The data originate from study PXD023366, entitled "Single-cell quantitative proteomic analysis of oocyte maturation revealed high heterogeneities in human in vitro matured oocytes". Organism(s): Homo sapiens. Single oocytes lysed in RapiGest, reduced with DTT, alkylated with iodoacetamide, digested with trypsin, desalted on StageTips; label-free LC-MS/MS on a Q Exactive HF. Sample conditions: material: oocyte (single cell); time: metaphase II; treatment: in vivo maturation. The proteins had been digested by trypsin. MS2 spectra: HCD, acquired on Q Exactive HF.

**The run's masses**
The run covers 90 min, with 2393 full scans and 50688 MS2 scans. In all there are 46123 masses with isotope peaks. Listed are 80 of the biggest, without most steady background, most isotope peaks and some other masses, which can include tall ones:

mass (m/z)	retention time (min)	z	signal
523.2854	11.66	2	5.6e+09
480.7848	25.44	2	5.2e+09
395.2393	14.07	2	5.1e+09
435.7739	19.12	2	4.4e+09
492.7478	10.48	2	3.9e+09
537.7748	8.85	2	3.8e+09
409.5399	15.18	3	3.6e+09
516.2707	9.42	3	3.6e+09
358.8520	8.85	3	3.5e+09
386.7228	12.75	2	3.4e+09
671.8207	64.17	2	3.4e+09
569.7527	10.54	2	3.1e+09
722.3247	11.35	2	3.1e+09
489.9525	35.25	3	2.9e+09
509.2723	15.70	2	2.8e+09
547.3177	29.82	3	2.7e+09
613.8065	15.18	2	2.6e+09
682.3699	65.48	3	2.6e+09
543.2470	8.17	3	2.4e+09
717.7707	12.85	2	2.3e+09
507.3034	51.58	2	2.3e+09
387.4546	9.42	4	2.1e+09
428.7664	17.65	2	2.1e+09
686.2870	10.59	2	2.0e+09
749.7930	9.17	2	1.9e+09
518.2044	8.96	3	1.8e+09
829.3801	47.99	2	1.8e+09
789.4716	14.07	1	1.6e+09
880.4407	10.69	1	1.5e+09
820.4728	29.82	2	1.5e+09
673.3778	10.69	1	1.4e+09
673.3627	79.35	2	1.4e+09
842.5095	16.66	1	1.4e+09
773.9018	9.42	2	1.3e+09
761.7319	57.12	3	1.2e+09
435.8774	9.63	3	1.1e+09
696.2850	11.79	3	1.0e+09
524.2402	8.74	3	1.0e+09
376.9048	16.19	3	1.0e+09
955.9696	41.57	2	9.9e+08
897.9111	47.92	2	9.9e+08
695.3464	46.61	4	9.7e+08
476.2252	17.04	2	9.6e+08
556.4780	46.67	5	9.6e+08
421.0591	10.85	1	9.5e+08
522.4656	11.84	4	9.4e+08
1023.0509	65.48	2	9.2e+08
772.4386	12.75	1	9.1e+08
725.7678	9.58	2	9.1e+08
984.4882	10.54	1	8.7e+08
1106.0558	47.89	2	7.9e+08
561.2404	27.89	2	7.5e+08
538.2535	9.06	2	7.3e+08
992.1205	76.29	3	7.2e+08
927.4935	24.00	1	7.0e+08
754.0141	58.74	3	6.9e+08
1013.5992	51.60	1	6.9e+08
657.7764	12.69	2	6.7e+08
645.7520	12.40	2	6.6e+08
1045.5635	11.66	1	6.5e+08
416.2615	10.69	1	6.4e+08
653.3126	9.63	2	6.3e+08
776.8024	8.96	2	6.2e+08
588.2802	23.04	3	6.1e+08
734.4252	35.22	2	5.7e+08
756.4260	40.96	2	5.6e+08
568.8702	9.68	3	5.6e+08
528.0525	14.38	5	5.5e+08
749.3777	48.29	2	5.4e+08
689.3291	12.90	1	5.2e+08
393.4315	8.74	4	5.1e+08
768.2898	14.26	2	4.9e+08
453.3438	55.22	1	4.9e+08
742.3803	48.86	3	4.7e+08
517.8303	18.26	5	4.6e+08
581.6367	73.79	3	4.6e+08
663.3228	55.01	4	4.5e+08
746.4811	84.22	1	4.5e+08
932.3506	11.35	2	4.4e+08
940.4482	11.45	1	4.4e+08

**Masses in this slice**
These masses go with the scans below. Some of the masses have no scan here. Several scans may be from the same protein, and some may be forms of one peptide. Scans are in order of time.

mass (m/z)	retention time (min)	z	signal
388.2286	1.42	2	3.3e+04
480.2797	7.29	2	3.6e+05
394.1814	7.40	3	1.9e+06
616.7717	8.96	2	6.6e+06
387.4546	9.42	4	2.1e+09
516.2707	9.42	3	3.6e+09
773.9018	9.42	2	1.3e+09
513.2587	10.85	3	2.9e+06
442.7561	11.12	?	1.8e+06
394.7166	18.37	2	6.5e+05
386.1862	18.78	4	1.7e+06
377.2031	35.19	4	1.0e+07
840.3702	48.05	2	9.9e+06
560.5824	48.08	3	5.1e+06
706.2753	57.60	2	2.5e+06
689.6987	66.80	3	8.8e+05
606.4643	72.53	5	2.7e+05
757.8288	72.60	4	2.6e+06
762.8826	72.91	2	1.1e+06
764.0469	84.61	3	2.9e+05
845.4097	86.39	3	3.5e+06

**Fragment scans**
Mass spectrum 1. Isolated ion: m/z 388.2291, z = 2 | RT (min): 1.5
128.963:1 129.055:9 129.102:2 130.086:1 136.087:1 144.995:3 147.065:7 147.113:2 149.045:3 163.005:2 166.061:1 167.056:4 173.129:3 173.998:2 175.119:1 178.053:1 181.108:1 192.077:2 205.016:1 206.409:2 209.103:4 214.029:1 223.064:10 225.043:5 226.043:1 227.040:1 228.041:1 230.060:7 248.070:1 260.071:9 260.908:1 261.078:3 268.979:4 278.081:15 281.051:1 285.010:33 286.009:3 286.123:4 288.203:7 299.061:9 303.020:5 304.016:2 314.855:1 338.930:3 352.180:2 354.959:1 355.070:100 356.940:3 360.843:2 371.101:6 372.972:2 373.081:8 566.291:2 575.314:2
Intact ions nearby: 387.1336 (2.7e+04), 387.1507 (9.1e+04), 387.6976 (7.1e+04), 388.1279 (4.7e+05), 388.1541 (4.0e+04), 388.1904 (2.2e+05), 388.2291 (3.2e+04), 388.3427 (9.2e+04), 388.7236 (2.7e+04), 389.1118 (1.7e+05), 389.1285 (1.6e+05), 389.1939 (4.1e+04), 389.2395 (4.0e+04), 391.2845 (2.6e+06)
Interpreted peaks: y2 (288.203); y5 (575.314); y1 (175.119)
Match: KAAESLR as its M+1 isotope
Match confidence: long shot, 35%

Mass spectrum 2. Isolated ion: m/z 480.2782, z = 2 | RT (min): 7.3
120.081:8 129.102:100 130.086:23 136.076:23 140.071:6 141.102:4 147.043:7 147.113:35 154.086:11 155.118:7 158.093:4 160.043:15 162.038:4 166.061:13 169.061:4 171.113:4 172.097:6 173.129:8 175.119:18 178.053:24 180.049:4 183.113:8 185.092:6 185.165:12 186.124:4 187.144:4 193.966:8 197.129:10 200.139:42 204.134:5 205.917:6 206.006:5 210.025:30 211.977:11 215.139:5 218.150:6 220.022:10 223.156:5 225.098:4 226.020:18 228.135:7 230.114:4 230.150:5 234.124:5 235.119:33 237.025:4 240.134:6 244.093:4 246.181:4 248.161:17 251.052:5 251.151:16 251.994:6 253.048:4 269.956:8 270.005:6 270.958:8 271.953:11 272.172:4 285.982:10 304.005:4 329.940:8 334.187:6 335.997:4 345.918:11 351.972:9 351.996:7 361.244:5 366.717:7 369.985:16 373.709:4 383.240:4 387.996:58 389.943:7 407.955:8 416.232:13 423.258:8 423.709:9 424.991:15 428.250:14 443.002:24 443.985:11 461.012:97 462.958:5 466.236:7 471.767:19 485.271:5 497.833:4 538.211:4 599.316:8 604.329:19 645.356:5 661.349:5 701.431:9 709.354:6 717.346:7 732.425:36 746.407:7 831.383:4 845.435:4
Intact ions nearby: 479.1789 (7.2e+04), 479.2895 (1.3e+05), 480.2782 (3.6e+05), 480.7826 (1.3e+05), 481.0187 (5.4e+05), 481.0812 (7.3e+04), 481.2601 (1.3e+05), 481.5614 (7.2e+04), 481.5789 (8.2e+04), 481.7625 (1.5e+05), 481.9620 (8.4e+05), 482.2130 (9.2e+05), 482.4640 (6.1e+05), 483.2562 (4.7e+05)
Interpreted peaks: y1-H2O (129.102); a2 (200.139); y6 (732.425); y1 (147.113); y1-NH3 (130.086); y5 (604.329); parent-NH3++ (471.767); y2 (248.161); b5 (599.316); y7++ (423.258); y6++ (366.717); b2 (228.135); y3 (361.244); y2-H2O (230.150)
Match: NLKNEITK
Match confidence: very likely, 85%

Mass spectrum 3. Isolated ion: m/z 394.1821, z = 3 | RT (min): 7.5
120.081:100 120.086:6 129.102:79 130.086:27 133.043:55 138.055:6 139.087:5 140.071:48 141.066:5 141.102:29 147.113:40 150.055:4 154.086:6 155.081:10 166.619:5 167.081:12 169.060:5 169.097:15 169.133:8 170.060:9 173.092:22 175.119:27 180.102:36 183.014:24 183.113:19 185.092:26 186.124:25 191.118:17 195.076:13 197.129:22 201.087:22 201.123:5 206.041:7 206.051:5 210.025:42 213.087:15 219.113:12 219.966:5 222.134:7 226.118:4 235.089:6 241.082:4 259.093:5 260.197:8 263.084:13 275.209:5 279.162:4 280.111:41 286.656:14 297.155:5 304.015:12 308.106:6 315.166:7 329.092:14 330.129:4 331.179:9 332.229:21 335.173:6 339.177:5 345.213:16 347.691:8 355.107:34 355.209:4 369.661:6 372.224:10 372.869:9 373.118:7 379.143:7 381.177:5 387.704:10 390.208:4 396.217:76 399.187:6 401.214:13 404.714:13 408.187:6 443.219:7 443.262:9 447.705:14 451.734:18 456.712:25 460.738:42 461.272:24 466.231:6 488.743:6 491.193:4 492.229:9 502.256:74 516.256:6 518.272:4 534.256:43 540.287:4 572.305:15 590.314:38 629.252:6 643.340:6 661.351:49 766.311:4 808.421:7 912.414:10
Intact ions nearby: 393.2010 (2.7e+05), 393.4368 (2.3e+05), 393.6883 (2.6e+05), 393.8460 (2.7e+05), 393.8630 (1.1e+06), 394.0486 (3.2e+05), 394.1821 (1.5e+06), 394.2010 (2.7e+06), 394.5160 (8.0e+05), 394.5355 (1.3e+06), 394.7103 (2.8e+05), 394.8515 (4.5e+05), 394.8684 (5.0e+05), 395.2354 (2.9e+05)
Interpreted peaks: immonium F (120.081); y1-H2O (129.102); immonium C(cam) (133.043); y6 (661.351); y1 (147.113); y5 (590.314); b3-H2O (355.107); y1-NH3 (130.086); a2 (185.092); y4 (461.272); y3 (332.229); y5-H2O (572.305); b2 (213.087); y5-H2O++ (286.656); y7++ (404.714); b2-H2O (195.076); y4-H2O (443.262); y6++ (331.179); internal-EGK (315.166); b3 (373.118); y4-H2O++ (222.134); internal-C(cam)FA (379.143); y7 (808.421); y6-H2O (643.340); internal-EGK-H2O (297.155); y3++ (166.619); y2 (275.209); internal-AEE (330.129)
Match: ET(-h2o)C(cam)FAEEGKK
Match confidence: toss-up, 50%
Other contenders: E(-h2o)TC(cam)FAEEGKK (long shot, 35%)
Positional isomers that this scan does not fully resolve.

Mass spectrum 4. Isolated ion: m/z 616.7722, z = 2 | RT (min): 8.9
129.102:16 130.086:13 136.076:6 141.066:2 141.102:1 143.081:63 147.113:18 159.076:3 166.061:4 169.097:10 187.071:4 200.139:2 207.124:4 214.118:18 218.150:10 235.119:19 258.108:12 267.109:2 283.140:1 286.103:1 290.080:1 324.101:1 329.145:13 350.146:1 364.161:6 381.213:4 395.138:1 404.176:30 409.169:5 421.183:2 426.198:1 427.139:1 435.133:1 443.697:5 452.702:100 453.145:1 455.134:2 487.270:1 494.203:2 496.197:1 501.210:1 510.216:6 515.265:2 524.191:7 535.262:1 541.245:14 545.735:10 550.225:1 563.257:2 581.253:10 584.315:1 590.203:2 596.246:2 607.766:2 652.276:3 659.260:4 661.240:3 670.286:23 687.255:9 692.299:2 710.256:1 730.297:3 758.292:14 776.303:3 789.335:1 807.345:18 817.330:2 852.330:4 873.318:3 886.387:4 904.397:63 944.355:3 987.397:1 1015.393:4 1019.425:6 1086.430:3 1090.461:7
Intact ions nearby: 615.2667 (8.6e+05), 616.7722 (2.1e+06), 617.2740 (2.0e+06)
Interpreted peaks: y7++ (452.702); b2 (143.081); y7 (904.397); y6++ (404.176); y5 (670.286); internal-PH (235.119); b3 (214.118); y1 (147.113); y6 (807.345); y1-H2O (129.102); internal-PHEC(cam)YA (758.292); y4 (541.245); b4 (329.145); y1-NH3 (130.086); internal-AAD (258.108); y9++ (545.735); y2 (218.150); y10++ (581.253); internal-PHEC(cam)Y (687.255); internal-PHEC(cam) (524.191); y9 (1090.461); y8 (1019.425); immonium Y (136.076); internal-PHE (364.161); y8++ (510.216); y7-H2O++ (443.697); internal-AD (187.071); internal-PH-CO (207.124); y7-H2O (886.387); b8 (852.330); b9 (1015.393); y3 (381.213); y5-H2O (652.276); internal-AD-CO (159.076); b10 (1086.430); b7 (692.299); b6 (563.257); y2-H2O (200.139); internal-HEC(cam)Y (590.203); internal-HE (267.109); internal-ADPH (421.183); parent-H2O++ (607.766); internal-HEC(cam) (427.139); a6 (535.262); internal-EC(cam)Y-H2O (435.133); internal-C(cam)YA (395.138); internal-EC(cam)Y (453.145); b5 (426.198); y8-H2O++ (501.210); internal-EC(cam) (290.080); internal-C(cam)Y (324.101); a9 (987.397); internal-DPH (350.146); y6-H2O (789.335)
Match: AAADPHEC(cam)YAK
Match confidence: near certain, 99%

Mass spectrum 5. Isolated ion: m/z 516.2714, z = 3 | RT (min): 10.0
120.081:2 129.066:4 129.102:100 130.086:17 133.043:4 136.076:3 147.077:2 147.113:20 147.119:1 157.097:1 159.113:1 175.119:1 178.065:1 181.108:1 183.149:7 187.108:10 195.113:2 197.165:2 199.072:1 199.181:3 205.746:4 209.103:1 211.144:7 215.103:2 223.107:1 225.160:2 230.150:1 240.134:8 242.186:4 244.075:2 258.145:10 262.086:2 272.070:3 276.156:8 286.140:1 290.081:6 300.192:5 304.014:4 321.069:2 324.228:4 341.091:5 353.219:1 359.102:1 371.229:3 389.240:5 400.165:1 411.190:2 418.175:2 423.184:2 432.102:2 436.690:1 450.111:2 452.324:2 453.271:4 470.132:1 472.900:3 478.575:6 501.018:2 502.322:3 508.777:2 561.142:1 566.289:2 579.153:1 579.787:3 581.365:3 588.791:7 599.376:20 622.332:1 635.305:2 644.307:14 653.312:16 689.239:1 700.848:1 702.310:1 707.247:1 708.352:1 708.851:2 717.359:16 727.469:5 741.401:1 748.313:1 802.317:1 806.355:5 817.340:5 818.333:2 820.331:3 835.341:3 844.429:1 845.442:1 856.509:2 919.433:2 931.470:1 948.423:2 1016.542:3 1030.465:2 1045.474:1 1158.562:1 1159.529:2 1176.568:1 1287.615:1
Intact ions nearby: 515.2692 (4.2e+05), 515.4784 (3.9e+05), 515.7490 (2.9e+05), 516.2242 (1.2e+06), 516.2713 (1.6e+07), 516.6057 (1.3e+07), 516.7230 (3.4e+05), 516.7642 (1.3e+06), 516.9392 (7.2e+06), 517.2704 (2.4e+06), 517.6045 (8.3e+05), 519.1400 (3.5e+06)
Interpreted peaks: y1-H2O (129.102); y5 (599.376); y1 (147.113); y1-NH3 (130.086); y10++ (653.312); y11++ (717.359); y10-H2O++ (644.307); y2-H2O (258.145); y2 (276.156); internal-PL (211.144); y9++ (588.791); internal-PL-CO (183.149); y11+++ (478.575); internal-EC(cam) (290.081); y3 (389.240); y5++ (300.192); y6 (727.469); internal-PLLE (453.271); internal-PLL (324.228); b2 (242.186); immonium C(cam) (133.043); y8 (1016.542); b6 (820.331); b3 (371.229); b9++ (579.787); y5-H2O (581.365); internal-EC(cam)-H2O (272.070); y4 (502.322); b2-NH3 (225.160); y7 (856.509); internal-EC(cam)C(cam) (450.111); y11-NH3++ (708.851); y8++ (508.777); internal-EC(cam)-CO (262.086); internal-EC(cam)C(cam)-H2O (432.102); internal-KPLL (452.324); b7 (948.423); internal-C(cam)C(cam) (321.069); internal-KEC(cam) (418.175); b9 (1158.562); y9 (1176.568); internal-KEC(cam)-H2O (400.165); y11-H2O++ (708.352); internal-EC(cam)C(cam)E (579.153); b11++ (700.848); b6-H2O (802.317); b3-H2O (353.219); y10-H2O (1287.615); b8 (1045.474)
Match: LKEC(cam)C(cam)EKPLLEK
Match confidence: near certain, 99%

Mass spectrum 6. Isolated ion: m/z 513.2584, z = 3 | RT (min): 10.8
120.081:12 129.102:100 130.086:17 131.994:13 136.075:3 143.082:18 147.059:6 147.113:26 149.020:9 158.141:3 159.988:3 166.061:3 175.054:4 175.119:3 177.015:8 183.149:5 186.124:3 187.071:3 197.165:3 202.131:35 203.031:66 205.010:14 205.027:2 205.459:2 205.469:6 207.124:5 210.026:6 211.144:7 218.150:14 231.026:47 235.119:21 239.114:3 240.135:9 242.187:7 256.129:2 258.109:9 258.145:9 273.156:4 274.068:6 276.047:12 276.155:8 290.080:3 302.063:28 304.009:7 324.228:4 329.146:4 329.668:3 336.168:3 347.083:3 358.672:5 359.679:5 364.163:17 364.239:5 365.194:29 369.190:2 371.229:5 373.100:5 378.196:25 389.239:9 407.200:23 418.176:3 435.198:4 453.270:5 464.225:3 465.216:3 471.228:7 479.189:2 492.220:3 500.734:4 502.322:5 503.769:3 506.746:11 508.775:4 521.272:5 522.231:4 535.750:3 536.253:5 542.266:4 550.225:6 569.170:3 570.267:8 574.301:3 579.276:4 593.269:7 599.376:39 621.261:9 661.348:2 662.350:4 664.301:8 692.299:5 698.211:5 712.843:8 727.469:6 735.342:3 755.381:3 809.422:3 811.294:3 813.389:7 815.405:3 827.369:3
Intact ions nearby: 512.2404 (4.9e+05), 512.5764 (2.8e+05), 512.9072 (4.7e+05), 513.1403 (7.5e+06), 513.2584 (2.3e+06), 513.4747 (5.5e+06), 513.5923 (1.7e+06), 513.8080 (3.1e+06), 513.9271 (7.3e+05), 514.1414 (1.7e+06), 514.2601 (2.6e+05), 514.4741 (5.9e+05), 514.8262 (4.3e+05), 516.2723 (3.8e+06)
Relative to scan 5, the neutral mass is about 9.04 Da lighter. Recurring here: that scan's b3, y1, y2, y3, y4, y5, y6 and y8++. Moved by the same mass, divided by the ion's charge: scan 5's b6 to 811.294, y11++ to 712.843.
Interpreted peaks: y1-H2O (129.102); y5 (599.376); y1 (147.113); y1-NH3 (130.086); y2-H2O (258.145); y3 (389.239); y11++ (712.843); y2 (276.155); b2 (242.187); y6 (727.469); y6++ (364.239); y4 (502.322); b3 (371.229); y8++ (508.775); b6 (811.294)
Match: LKEC(triox)C(cam)EKPLLEK
Match confidence: very likely, 90%

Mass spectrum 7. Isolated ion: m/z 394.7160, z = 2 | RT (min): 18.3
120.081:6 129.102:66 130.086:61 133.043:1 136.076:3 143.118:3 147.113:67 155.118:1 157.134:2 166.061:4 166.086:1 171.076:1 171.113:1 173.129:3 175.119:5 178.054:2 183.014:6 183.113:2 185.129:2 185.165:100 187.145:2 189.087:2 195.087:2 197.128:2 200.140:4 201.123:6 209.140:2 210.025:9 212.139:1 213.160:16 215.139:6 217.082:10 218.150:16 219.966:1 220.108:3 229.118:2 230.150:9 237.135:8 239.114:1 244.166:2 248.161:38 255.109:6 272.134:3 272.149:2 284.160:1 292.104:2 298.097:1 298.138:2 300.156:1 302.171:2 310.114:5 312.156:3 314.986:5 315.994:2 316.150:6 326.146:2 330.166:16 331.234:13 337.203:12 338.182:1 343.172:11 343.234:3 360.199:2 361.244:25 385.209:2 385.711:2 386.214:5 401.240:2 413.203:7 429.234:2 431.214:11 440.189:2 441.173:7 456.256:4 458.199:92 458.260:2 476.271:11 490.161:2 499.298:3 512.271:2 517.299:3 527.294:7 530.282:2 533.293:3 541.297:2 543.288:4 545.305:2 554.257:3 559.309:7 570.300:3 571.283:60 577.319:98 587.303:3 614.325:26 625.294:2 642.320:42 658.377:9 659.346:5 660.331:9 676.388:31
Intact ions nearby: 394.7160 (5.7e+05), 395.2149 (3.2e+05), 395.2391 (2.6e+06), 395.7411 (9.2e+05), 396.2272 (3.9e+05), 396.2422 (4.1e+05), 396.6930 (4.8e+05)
Interpreted peaks: b4 (458.199); y1 (147.113); y1-H2O (129.102); y1-NH3 (130.086); b5 (571.283); b6 (642.320); a6 (614.325); y2 (218.150); y3 (331.234); y6++ (337.203); b3 (343.172); b4-NH3 (441.173); b2-NH3 (255.109); y2-NH3 (201.123); internal-RADL (456.256); y2-H2O (200.140); a5 (543.288); y5 (517.299); b5-NH3 (554.257); b2 (272.134); parent-H2O++ (385.711); y4-NH3 (429.234); b3-NH3 (326.146); b6-NH3 (625.294); b4-H2O (440.189); internal-ADL (300.156)
Match: DRADLAK
Match confidence: near certain, 99%

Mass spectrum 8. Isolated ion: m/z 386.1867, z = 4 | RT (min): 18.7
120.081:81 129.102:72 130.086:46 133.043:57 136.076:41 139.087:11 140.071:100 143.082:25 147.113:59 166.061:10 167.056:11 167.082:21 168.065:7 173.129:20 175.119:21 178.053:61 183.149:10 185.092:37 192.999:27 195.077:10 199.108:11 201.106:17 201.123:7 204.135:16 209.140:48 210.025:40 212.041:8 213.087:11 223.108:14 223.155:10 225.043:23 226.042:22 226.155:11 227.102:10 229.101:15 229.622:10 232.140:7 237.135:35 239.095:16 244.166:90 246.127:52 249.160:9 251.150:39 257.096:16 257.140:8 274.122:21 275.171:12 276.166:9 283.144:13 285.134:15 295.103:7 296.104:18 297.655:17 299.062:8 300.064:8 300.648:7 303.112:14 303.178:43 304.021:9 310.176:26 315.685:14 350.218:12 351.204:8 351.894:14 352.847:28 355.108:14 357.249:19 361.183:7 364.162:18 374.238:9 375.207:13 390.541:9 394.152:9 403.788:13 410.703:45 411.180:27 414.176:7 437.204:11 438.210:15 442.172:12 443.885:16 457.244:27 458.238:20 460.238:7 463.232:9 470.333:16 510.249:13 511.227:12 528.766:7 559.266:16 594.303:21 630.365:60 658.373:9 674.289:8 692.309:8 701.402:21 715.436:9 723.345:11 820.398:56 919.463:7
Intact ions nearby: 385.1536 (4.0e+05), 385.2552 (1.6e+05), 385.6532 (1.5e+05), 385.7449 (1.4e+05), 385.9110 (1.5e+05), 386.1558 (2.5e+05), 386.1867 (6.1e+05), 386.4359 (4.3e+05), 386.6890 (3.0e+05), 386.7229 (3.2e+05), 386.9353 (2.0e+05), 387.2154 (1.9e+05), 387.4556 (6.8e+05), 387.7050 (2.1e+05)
Interpreted peaks: none made
Match: unidentified

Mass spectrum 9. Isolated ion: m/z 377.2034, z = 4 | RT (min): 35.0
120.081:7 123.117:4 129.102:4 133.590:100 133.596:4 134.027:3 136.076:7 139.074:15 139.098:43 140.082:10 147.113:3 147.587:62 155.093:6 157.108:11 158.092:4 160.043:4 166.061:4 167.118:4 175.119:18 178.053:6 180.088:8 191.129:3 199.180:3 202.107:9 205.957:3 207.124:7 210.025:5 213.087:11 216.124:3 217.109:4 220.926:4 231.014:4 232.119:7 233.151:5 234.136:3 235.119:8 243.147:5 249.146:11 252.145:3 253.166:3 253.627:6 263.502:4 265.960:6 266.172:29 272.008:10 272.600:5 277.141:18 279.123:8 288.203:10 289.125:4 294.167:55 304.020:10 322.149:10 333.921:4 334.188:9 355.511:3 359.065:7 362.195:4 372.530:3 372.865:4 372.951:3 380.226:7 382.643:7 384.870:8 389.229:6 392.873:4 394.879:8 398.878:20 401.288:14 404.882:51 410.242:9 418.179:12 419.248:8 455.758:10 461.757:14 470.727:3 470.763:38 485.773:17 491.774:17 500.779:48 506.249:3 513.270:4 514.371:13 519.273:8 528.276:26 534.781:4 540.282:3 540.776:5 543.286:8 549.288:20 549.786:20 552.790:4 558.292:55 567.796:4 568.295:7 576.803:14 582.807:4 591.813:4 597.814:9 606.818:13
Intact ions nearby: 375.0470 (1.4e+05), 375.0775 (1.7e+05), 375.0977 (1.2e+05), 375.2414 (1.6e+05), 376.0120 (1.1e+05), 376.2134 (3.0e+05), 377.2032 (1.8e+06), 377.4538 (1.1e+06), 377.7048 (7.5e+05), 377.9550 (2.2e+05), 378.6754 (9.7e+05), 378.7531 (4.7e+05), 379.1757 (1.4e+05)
Interpreted peaks: none made
Match: unknown

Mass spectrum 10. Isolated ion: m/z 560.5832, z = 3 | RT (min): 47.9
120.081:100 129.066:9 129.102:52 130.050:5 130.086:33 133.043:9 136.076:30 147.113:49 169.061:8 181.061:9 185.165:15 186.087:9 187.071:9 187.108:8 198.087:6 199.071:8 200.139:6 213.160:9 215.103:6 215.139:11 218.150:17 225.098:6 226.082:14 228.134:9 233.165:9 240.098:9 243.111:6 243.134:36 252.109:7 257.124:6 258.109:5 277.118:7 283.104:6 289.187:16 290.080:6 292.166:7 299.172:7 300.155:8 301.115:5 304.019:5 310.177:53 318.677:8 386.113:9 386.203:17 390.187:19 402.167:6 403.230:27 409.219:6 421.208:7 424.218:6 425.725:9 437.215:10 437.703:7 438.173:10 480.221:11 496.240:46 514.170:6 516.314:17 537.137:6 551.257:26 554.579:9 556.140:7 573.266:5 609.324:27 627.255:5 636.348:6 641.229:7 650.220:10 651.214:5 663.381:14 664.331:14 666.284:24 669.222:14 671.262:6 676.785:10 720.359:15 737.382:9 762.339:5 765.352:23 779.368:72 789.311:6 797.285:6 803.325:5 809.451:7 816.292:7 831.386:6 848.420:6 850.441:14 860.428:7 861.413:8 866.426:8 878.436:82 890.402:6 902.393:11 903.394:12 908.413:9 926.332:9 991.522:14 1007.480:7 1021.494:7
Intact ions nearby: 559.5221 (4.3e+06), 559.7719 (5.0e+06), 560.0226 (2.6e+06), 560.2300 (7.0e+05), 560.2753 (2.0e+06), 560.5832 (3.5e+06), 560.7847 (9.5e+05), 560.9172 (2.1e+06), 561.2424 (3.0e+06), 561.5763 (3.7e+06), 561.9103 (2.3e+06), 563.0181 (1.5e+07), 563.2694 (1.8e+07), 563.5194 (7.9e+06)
Interpreted peaks: immonium F (120.081); y2 (310.177); y1-H2O (129.102); y1 (147.113); y4 (496.240); y1-NH3 (130.086); immonium Y (136.076); y5 (609.324); y6-NH3 (720.359); b2-NH3 (226.082); b3-NH3 (386.113); b7-NH3 (926.332); parent-H2O+++ (554.579); immonium C(cam) (133.043); y6 (737.382); internal-LGE (300.155); internal-QLG (299.172); y3-H2O (421.208); y2-H2O (292.166); b4-H2O (514.170); b2-H2O (225.098); b2 (243.111); b5-H2O (627.255)
Match: QNC(cam)ELFEQLGEYK and a sodium ion in place of a proton (+21.982 Da), position not fixed by the fragments
Match confidence: very likely, 90%

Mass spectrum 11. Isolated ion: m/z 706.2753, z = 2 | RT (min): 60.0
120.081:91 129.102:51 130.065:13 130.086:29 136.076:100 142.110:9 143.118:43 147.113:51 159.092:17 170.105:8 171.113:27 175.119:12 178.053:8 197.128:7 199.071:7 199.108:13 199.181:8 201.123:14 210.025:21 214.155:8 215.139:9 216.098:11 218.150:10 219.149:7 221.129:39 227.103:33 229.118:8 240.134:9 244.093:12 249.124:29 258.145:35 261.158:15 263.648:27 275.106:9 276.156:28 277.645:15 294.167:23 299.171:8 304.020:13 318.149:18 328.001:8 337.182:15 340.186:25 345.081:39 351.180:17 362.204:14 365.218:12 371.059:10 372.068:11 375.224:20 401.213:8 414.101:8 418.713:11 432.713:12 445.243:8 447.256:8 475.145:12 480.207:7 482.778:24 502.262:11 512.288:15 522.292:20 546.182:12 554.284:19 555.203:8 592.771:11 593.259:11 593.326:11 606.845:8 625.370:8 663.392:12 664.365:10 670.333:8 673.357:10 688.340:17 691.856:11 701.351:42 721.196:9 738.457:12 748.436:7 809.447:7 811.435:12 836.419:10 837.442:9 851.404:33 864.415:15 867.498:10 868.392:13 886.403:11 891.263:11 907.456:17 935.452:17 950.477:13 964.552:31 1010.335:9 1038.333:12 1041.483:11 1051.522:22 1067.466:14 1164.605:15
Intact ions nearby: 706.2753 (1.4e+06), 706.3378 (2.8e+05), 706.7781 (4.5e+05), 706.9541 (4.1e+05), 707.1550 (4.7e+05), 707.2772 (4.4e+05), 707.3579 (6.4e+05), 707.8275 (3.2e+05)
Interpreted peaks: immonium F (120.081); y1-H2O (129.102); y1 (147.113); a2 (143.118); y2-H2O (258.145); y1-NH3 (130.086); y2 (276.156); b2 (171.113); y4 (522.292); y3 (375.224); b3 (318.149); y7 (811.435); y5 (593.326); y6 (664.365)
Match: AVM(ox)DDFAAFVEK and an iron(III) ion in place of three protons (+52.911 Da), position not fixed by the fragments
Match confidence: very likely, 90%

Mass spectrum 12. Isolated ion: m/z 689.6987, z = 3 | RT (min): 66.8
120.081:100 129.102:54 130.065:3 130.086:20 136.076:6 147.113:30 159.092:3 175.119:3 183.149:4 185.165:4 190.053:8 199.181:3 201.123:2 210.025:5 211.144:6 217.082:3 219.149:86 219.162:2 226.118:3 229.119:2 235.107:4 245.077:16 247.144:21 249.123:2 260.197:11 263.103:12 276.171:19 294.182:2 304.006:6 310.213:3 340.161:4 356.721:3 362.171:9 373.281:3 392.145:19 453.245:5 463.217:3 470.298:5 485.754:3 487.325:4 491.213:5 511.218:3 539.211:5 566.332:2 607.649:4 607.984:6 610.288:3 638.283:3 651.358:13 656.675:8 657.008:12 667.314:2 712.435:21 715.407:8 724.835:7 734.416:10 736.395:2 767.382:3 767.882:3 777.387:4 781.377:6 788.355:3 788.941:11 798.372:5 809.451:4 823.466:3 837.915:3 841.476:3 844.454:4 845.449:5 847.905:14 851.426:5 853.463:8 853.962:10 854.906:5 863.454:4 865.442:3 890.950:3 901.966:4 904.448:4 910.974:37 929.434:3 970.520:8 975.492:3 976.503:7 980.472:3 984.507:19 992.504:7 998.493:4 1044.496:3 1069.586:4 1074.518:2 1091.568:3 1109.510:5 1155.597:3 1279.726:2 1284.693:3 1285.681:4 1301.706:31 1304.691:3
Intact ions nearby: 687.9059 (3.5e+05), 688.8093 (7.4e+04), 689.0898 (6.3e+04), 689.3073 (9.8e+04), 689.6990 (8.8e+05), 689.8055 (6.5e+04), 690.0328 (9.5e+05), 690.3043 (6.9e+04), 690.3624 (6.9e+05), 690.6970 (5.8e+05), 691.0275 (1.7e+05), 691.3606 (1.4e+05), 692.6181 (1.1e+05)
Interpreted peaks: immonium F (120.081); a2 (219.149); y1-H2O (129.102); y15++ (910.974); y11 (1301.706); y1 (147.113); y6 (712.435); b2 (247.144); y1-NH3 (130.086); internal-FK (276.171); y16++ (984.507); internal-FDE (392.145); internal-DE (245.077); b14++ (847.905); y11++ (651.358); internal-FD (263.103); y16+++ isotope (657.008); y2 (260.197); y13++ (788.941); y14++ isotope (853.962); b3 (362.171); y12++ (715.407); y14++ (853.463); y16+++ (656.675); y8 (992.504); y15+++ isotope (607.984); internal-PL (211.144); internal-FDEF (539.211); y7-H2O (845.449); internal-PQNL (453.245); y4-NH3 (470.298); b4 (491.213); internal-FD-CO (235.107); b15++ (904.448); y7 (863.454); internal-PL-CO (183.149); internal-PQN (340.161); y14-H2O++ (844.454); y15-H2O++ (901.966); y15+++ (607.649); y4 (487.325); y9 (1091.568); b5 (638.283); y6++ (356.721); internal-PQ (226.118); internal-DE-CO (217.082); a5 (610.288); y3 (373.281); a4 (463.217); internal-PLV (310.213); internal-VE-CO (201.123); internal-VE (229.119); internal-PQNLI (566.332)
Match: VFDEFKPLVEEPQNLIK + a sodium ion in place of a proton (+21.982 Da) (site open)
Match confidence: very likely, 90%

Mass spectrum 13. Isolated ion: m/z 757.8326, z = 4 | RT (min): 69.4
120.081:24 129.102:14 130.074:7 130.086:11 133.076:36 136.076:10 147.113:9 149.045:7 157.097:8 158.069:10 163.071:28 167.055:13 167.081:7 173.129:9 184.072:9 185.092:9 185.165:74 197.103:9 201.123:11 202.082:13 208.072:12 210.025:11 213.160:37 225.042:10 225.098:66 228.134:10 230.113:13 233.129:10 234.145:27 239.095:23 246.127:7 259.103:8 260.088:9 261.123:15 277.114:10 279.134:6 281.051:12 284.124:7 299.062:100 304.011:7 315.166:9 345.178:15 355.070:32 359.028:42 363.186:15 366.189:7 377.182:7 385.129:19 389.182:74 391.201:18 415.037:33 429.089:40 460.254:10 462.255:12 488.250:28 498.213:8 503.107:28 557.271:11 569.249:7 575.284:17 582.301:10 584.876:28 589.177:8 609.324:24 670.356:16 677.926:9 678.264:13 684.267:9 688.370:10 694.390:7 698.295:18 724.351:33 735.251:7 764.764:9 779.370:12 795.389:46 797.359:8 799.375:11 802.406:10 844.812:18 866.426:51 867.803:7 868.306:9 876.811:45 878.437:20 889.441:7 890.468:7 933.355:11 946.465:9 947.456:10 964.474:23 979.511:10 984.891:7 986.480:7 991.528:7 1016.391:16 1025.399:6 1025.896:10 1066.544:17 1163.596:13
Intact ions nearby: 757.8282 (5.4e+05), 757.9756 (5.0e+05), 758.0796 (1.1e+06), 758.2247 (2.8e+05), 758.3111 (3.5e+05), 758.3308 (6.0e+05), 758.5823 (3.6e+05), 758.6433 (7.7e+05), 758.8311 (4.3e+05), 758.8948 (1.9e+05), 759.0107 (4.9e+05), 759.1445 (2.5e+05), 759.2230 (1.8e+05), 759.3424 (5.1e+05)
Interpreted peaks: b2 (225.098); y8 (866.426); y7 (795.389); b15++ (876.811); y6 (724.351); y2 (234.145); immonium F (120.081); y5 (609.324); b3 (385.129); b6 (698.295); y10 (1066.544); b18-H2O++ (1016.391); y3-H2O (345.178); y3 (363.186); y1-H2O (129.102); y11 (1163.596); y4 (462.255); y1-NH3 (130.086); b16++ (933.355); y11++ (582.301); y9 (979.511); b18++ isotope (1025.896); y1 (147.113); b15-NH3++ (868.306); a2 (197.103); b4 (498.213); b7 (797.359); b12++ (735.251); b15-H2O++ (867.803); b5 (569.249); internal-PAD (284.124); b18++ (1025.399)
Match: SHC(cam)IAEVENDEM(ox)PADLPSLAADFVESK plus a potassium ion in place of a proton (+37.956 Da), site not determined
Match confidence: very likely, 90%

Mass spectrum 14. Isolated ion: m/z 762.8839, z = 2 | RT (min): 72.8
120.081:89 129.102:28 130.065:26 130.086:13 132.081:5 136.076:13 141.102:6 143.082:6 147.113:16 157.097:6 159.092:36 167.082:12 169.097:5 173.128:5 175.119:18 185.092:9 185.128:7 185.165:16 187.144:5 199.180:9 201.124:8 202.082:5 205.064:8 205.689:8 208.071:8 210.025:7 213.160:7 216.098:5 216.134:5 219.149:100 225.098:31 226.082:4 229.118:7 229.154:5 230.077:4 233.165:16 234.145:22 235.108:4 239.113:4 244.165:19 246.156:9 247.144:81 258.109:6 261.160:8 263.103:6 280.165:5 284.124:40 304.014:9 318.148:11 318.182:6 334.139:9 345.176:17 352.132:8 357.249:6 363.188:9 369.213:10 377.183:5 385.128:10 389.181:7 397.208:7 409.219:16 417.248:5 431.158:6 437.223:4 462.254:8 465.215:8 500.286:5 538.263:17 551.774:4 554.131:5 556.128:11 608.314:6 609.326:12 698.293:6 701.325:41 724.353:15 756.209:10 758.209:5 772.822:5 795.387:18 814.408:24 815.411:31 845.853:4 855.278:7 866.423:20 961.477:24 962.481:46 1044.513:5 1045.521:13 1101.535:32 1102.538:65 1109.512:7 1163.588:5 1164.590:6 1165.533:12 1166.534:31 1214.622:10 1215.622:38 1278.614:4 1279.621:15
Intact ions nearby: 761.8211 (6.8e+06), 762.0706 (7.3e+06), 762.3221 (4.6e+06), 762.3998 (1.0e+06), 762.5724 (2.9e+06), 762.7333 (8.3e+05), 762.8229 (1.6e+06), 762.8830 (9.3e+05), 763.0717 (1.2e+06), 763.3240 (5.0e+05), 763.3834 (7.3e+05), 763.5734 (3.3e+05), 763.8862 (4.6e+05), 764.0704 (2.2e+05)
Interpreted peaks: a2 (219.149); immonium F (120.081); b2 (247.144); y5 (701.325); y9-CH4SO (1101.535); y6 (814.408); y7 (961.477); y1 (175.119); y4 (538.263); y3 (409.219); immonium Y (136.076); y9 (1165.533); internal-LGM(ox) (318.148); y10-CH4SO (1214.622); y2 (246.156); internal-FLGM(ox) (465.215); internal-GM(ox)F (352.132); internal-FLG (318.182); y8-CH4SO (1044.513); b4 (417.248); b5-CH4SO (500.286); y10 (1278.614)
Match: VFLGM(ox)FLYEYAR
Match confidence: near certain, 99%

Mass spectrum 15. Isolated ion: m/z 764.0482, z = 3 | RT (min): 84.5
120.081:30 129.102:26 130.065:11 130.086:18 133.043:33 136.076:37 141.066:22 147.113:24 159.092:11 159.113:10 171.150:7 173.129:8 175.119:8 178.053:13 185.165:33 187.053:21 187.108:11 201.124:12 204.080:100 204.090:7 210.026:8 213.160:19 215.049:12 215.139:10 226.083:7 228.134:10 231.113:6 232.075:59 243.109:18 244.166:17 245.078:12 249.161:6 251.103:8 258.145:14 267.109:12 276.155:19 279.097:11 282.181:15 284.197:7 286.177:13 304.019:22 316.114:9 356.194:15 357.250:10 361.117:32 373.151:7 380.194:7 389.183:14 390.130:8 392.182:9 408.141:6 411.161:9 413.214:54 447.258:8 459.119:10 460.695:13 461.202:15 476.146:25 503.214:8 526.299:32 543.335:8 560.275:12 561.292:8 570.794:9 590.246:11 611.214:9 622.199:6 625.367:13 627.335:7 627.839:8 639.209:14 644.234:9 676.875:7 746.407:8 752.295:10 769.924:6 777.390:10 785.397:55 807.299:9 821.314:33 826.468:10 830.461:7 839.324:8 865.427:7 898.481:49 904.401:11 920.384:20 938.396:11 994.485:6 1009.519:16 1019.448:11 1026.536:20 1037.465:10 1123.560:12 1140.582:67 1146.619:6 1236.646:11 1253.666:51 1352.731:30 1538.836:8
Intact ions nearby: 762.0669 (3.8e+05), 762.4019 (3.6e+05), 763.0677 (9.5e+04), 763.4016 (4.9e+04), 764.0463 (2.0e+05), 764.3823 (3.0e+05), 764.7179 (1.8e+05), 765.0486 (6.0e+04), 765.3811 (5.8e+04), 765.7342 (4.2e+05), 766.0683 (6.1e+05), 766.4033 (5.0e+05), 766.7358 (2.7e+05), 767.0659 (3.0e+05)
Interpreted peaks: a2 (204.080); y9 (1140.582); b2 (232.075); y6 (785.397); y3 (413.214); y10 (1253.666); y7 (898.481); immonium Y (136.076); internal-VL-CO (185.165); b7-H2O (821.314); a1 (133.043); y4 (526.299); b3 (361.117); y11 (1352.731); y1-H2O (129.102); b4 (476.146); y1 (147.113); b8-H2O (920.384); y8 (1026.536); internal-VL (213.160); y2 (276.155); y1-NH3 (130.086); internal-NQ (243.109); y8-NH3 (1009.519); internal-LNQ (356.194); b5 (639.209); y2-H2O (258.145); internal-SVV (286.177); y5 (625.367); internal-LS (201.124); y9-NH3 (1123.560); internal-HE (267.109); internal-ED (245.078); b9-H2O (1019.448); b8 (938.396); internal-DY (279.097); internal-SV (187.108); y10-NH3 (1236.646); b6 (752.295); internal-LN (228.134); y14++ (826.468); b9 (1037.465); internal-SV-CO (159.113); a5 (611.214); y9++ (570.794); internal-AED (316.114); internal-DYL (392.182); b7 (839.324); y13 (1538.836); y10++ isotope (627.839); internal-EDY-H2O (390.130); internal-LS-CO (173.129); internal-DY-CO (251.103); y10++ (627.335); y11++ (676.875); internal-LHE (380.194); y13++ (769.924); internal-EDY (408.141)
Match: C(cam)AEDYLSVVLNQLC(cam)VLHEK
Match confidence: near certain, 99%

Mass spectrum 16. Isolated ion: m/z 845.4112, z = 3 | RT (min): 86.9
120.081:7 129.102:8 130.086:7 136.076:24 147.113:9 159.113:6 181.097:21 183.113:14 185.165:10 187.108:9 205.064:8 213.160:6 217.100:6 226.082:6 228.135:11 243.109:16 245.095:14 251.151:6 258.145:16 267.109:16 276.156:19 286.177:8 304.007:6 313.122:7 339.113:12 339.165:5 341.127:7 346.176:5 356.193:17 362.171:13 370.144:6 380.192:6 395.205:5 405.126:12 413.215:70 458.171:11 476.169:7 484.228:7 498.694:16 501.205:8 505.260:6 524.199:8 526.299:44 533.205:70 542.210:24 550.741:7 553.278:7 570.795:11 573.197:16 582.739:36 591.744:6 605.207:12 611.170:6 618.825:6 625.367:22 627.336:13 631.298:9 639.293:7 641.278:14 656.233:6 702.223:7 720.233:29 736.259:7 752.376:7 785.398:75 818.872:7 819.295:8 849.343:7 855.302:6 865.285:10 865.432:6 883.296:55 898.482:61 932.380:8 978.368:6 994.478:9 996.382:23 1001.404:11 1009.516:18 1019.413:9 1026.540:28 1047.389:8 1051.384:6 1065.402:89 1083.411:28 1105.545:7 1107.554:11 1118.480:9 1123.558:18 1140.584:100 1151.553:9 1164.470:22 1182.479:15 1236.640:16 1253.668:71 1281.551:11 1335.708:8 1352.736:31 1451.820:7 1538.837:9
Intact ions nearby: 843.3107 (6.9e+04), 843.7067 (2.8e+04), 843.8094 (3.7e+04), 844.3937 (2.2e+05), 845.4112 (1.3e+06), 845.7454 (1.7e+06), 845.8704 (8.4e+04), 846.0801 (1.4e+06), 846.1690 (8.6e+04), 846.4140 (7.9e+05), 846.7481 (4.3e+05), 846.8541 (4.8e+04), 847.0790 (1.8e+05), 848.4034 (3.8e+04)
Compared with scan 15, this peptide measures about 244.09 Da heavier. Recurring here: scan 15's y7, y8, y9, y9++, y10, y10++, y11 and y13. Shifted by that mass: scan 15's b2 to 476.169 (b4 here), b3 to 605.207 (b5 here), b4 to 720.233 (b6 here), b5 to 883.296 (b7 here), b6 to 996.382 (b8 here).
Interpreted peaks: y9 (1140.584); b9-H2O (1065.402); y6 (785.398); y10 (1253.668); y3 (413.215); y7 (898.482); b7 (883.296); y4 (526.299); y11 (1352.736); b6 (720.233); y8 (1026.540); b9 (1083.411); immonium Y (136.076); b8 (996.382); y5 (625.367); b10-H2O (1164.470); b2-CH4SO (181.097); y2 (276.156); y9-NH3 (1123.558); y8-NH3 (1009.516); internal-LNQ (356.193); internal-NQ (243.109); internal-HE (267.109); y10-NH3 (1236.640); y2-H2O (258.145); internal-PC(cam)AED (573.197); b10 (1182.479); b2 (245.095); y10++ (627.336); b5 (605.207); b3 (405.126); internal-LN (228.135); y9++ (570.795); b11 (1281.551); internal-PC(cam)AE (458.171); b7-H2O (865.285); internal-VL-CO (185.165); b10-CH4SO (1118.480); b9-CH4SO (1019.413); internal-SV (187.108); y13 (1538.837); y1 (147.113); b8-CH4SO (932.380); internal-SVV (286.177); y11-NH3 (1335.708); b7-CH4SO (819.295); y1-H2O (129.102); internal-PC(cam)AEDY (736.259); y1-NH3 (130.086); b4 (476.169); b6-H2O (702.223); b3-CH4SO (341.127); internal-SV-CO (159.113); internal-VL (213.160); y8-NH3++ (505.260); b6-CH4SO (656.233); internal-LH (251.151); internal-LHE (380.192); y10-NH3++ (618.825); b8-H2O (978.368); a2 (217.100); a7 (855.302); y3-H2O (395.205)
Match: M(ox)PC(cam)AEDYLSVVLNQLC(cam)VLHEK
Match confidence: likely, 65%
Other contenders: PM(ox)C(cam)AEDYLSVVLNQLC(cam)VLHEK (long shot, 30%)
Two adjacent residues could be the other way round.

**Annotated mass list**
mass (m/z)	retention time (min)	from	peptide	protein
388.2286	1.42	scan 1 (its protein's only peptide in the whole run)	KAAESLR as its M+1 isotope (only a guess)	FCHO1, if the peptide is right (rests on one peptide)
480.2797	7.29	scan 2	NLKNEITK	-
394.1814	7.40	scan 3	ET(-h2o)C(cam)FAEEGKK (site uncertain)	ALB
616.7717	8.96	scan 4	AAADPHEC(cam)YAK	ALB
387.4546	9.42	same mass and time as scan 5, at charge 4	LKEC(cam)C(cam)EKPLLEK	ALB
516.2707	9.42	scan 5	LKEC(cam)C(cam)EKPLLEK	ALB
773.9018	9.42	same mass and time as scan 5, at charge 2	LKEC(cam)C(cam)EKPLLEK	ALB
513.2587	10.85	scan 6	LKEC(triox)C(cam)EKPLLEK	ALB
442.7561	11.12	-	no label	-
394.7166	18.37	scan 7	DRADLAK	ALB
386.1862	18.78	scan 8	no label	-
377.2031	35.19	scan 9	no label	-
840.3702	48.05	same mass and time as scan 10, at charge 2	QNC(cam)ELFEQLGEYK + a sodium ion in place of a proton (+21.982 Da) (site open)	ALB
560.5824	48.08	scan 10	QNC(cam)ELFEQLGEYK with a sodium ion in place of a proton (+21.982 Da) (unlocalised)	ALB
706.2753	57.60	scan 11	AVM(ox)DDFAAFVEK, carrying an iron(III) ion in place of three protons (+52.911 Da) at an undetermined site	ALB
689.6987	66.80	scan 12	VFDEFKPLVEEPQNLIK + a sodium ion in place of a proton (+21.982 Da) (site open)	ALB
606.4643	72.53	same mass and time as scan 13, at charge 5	SHC(cam)IAEVENDEM(ox)PADLPSLAADFVESK + a potassium ion in place of a proton (+37.956 Da) (site open)	ALB
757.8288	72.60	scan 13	SHC(cam)IAEVENDEM(ox)PADLPSLAADFVESK plus a potassium ion in place of a proton (+37.956 Da), site not determined	ALB
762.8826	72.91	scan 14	VFLGM(ox)FLYEYAR	ALB
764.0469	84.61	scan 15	C(cam)AEDYLSVVLNQLC(cam)VLHEK	ALB
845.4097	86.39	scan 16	M(ox)PC(cam)AEDYLSVVLNQLC(cam)VLHEK (uncertain)	ALB, if the peptide is right

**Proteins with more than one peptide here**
- Scans 3, 4, 5, 6, 7, 10, 11, 12, 13, 14 and 15: 10 peptides of Albumin (ALB, P02768). These scans cover residues 280-286, 299-337, 349-360, 386-426, 472-490, 570-581 and 589-598 of its 609 residues. Scan 16 may belong here too.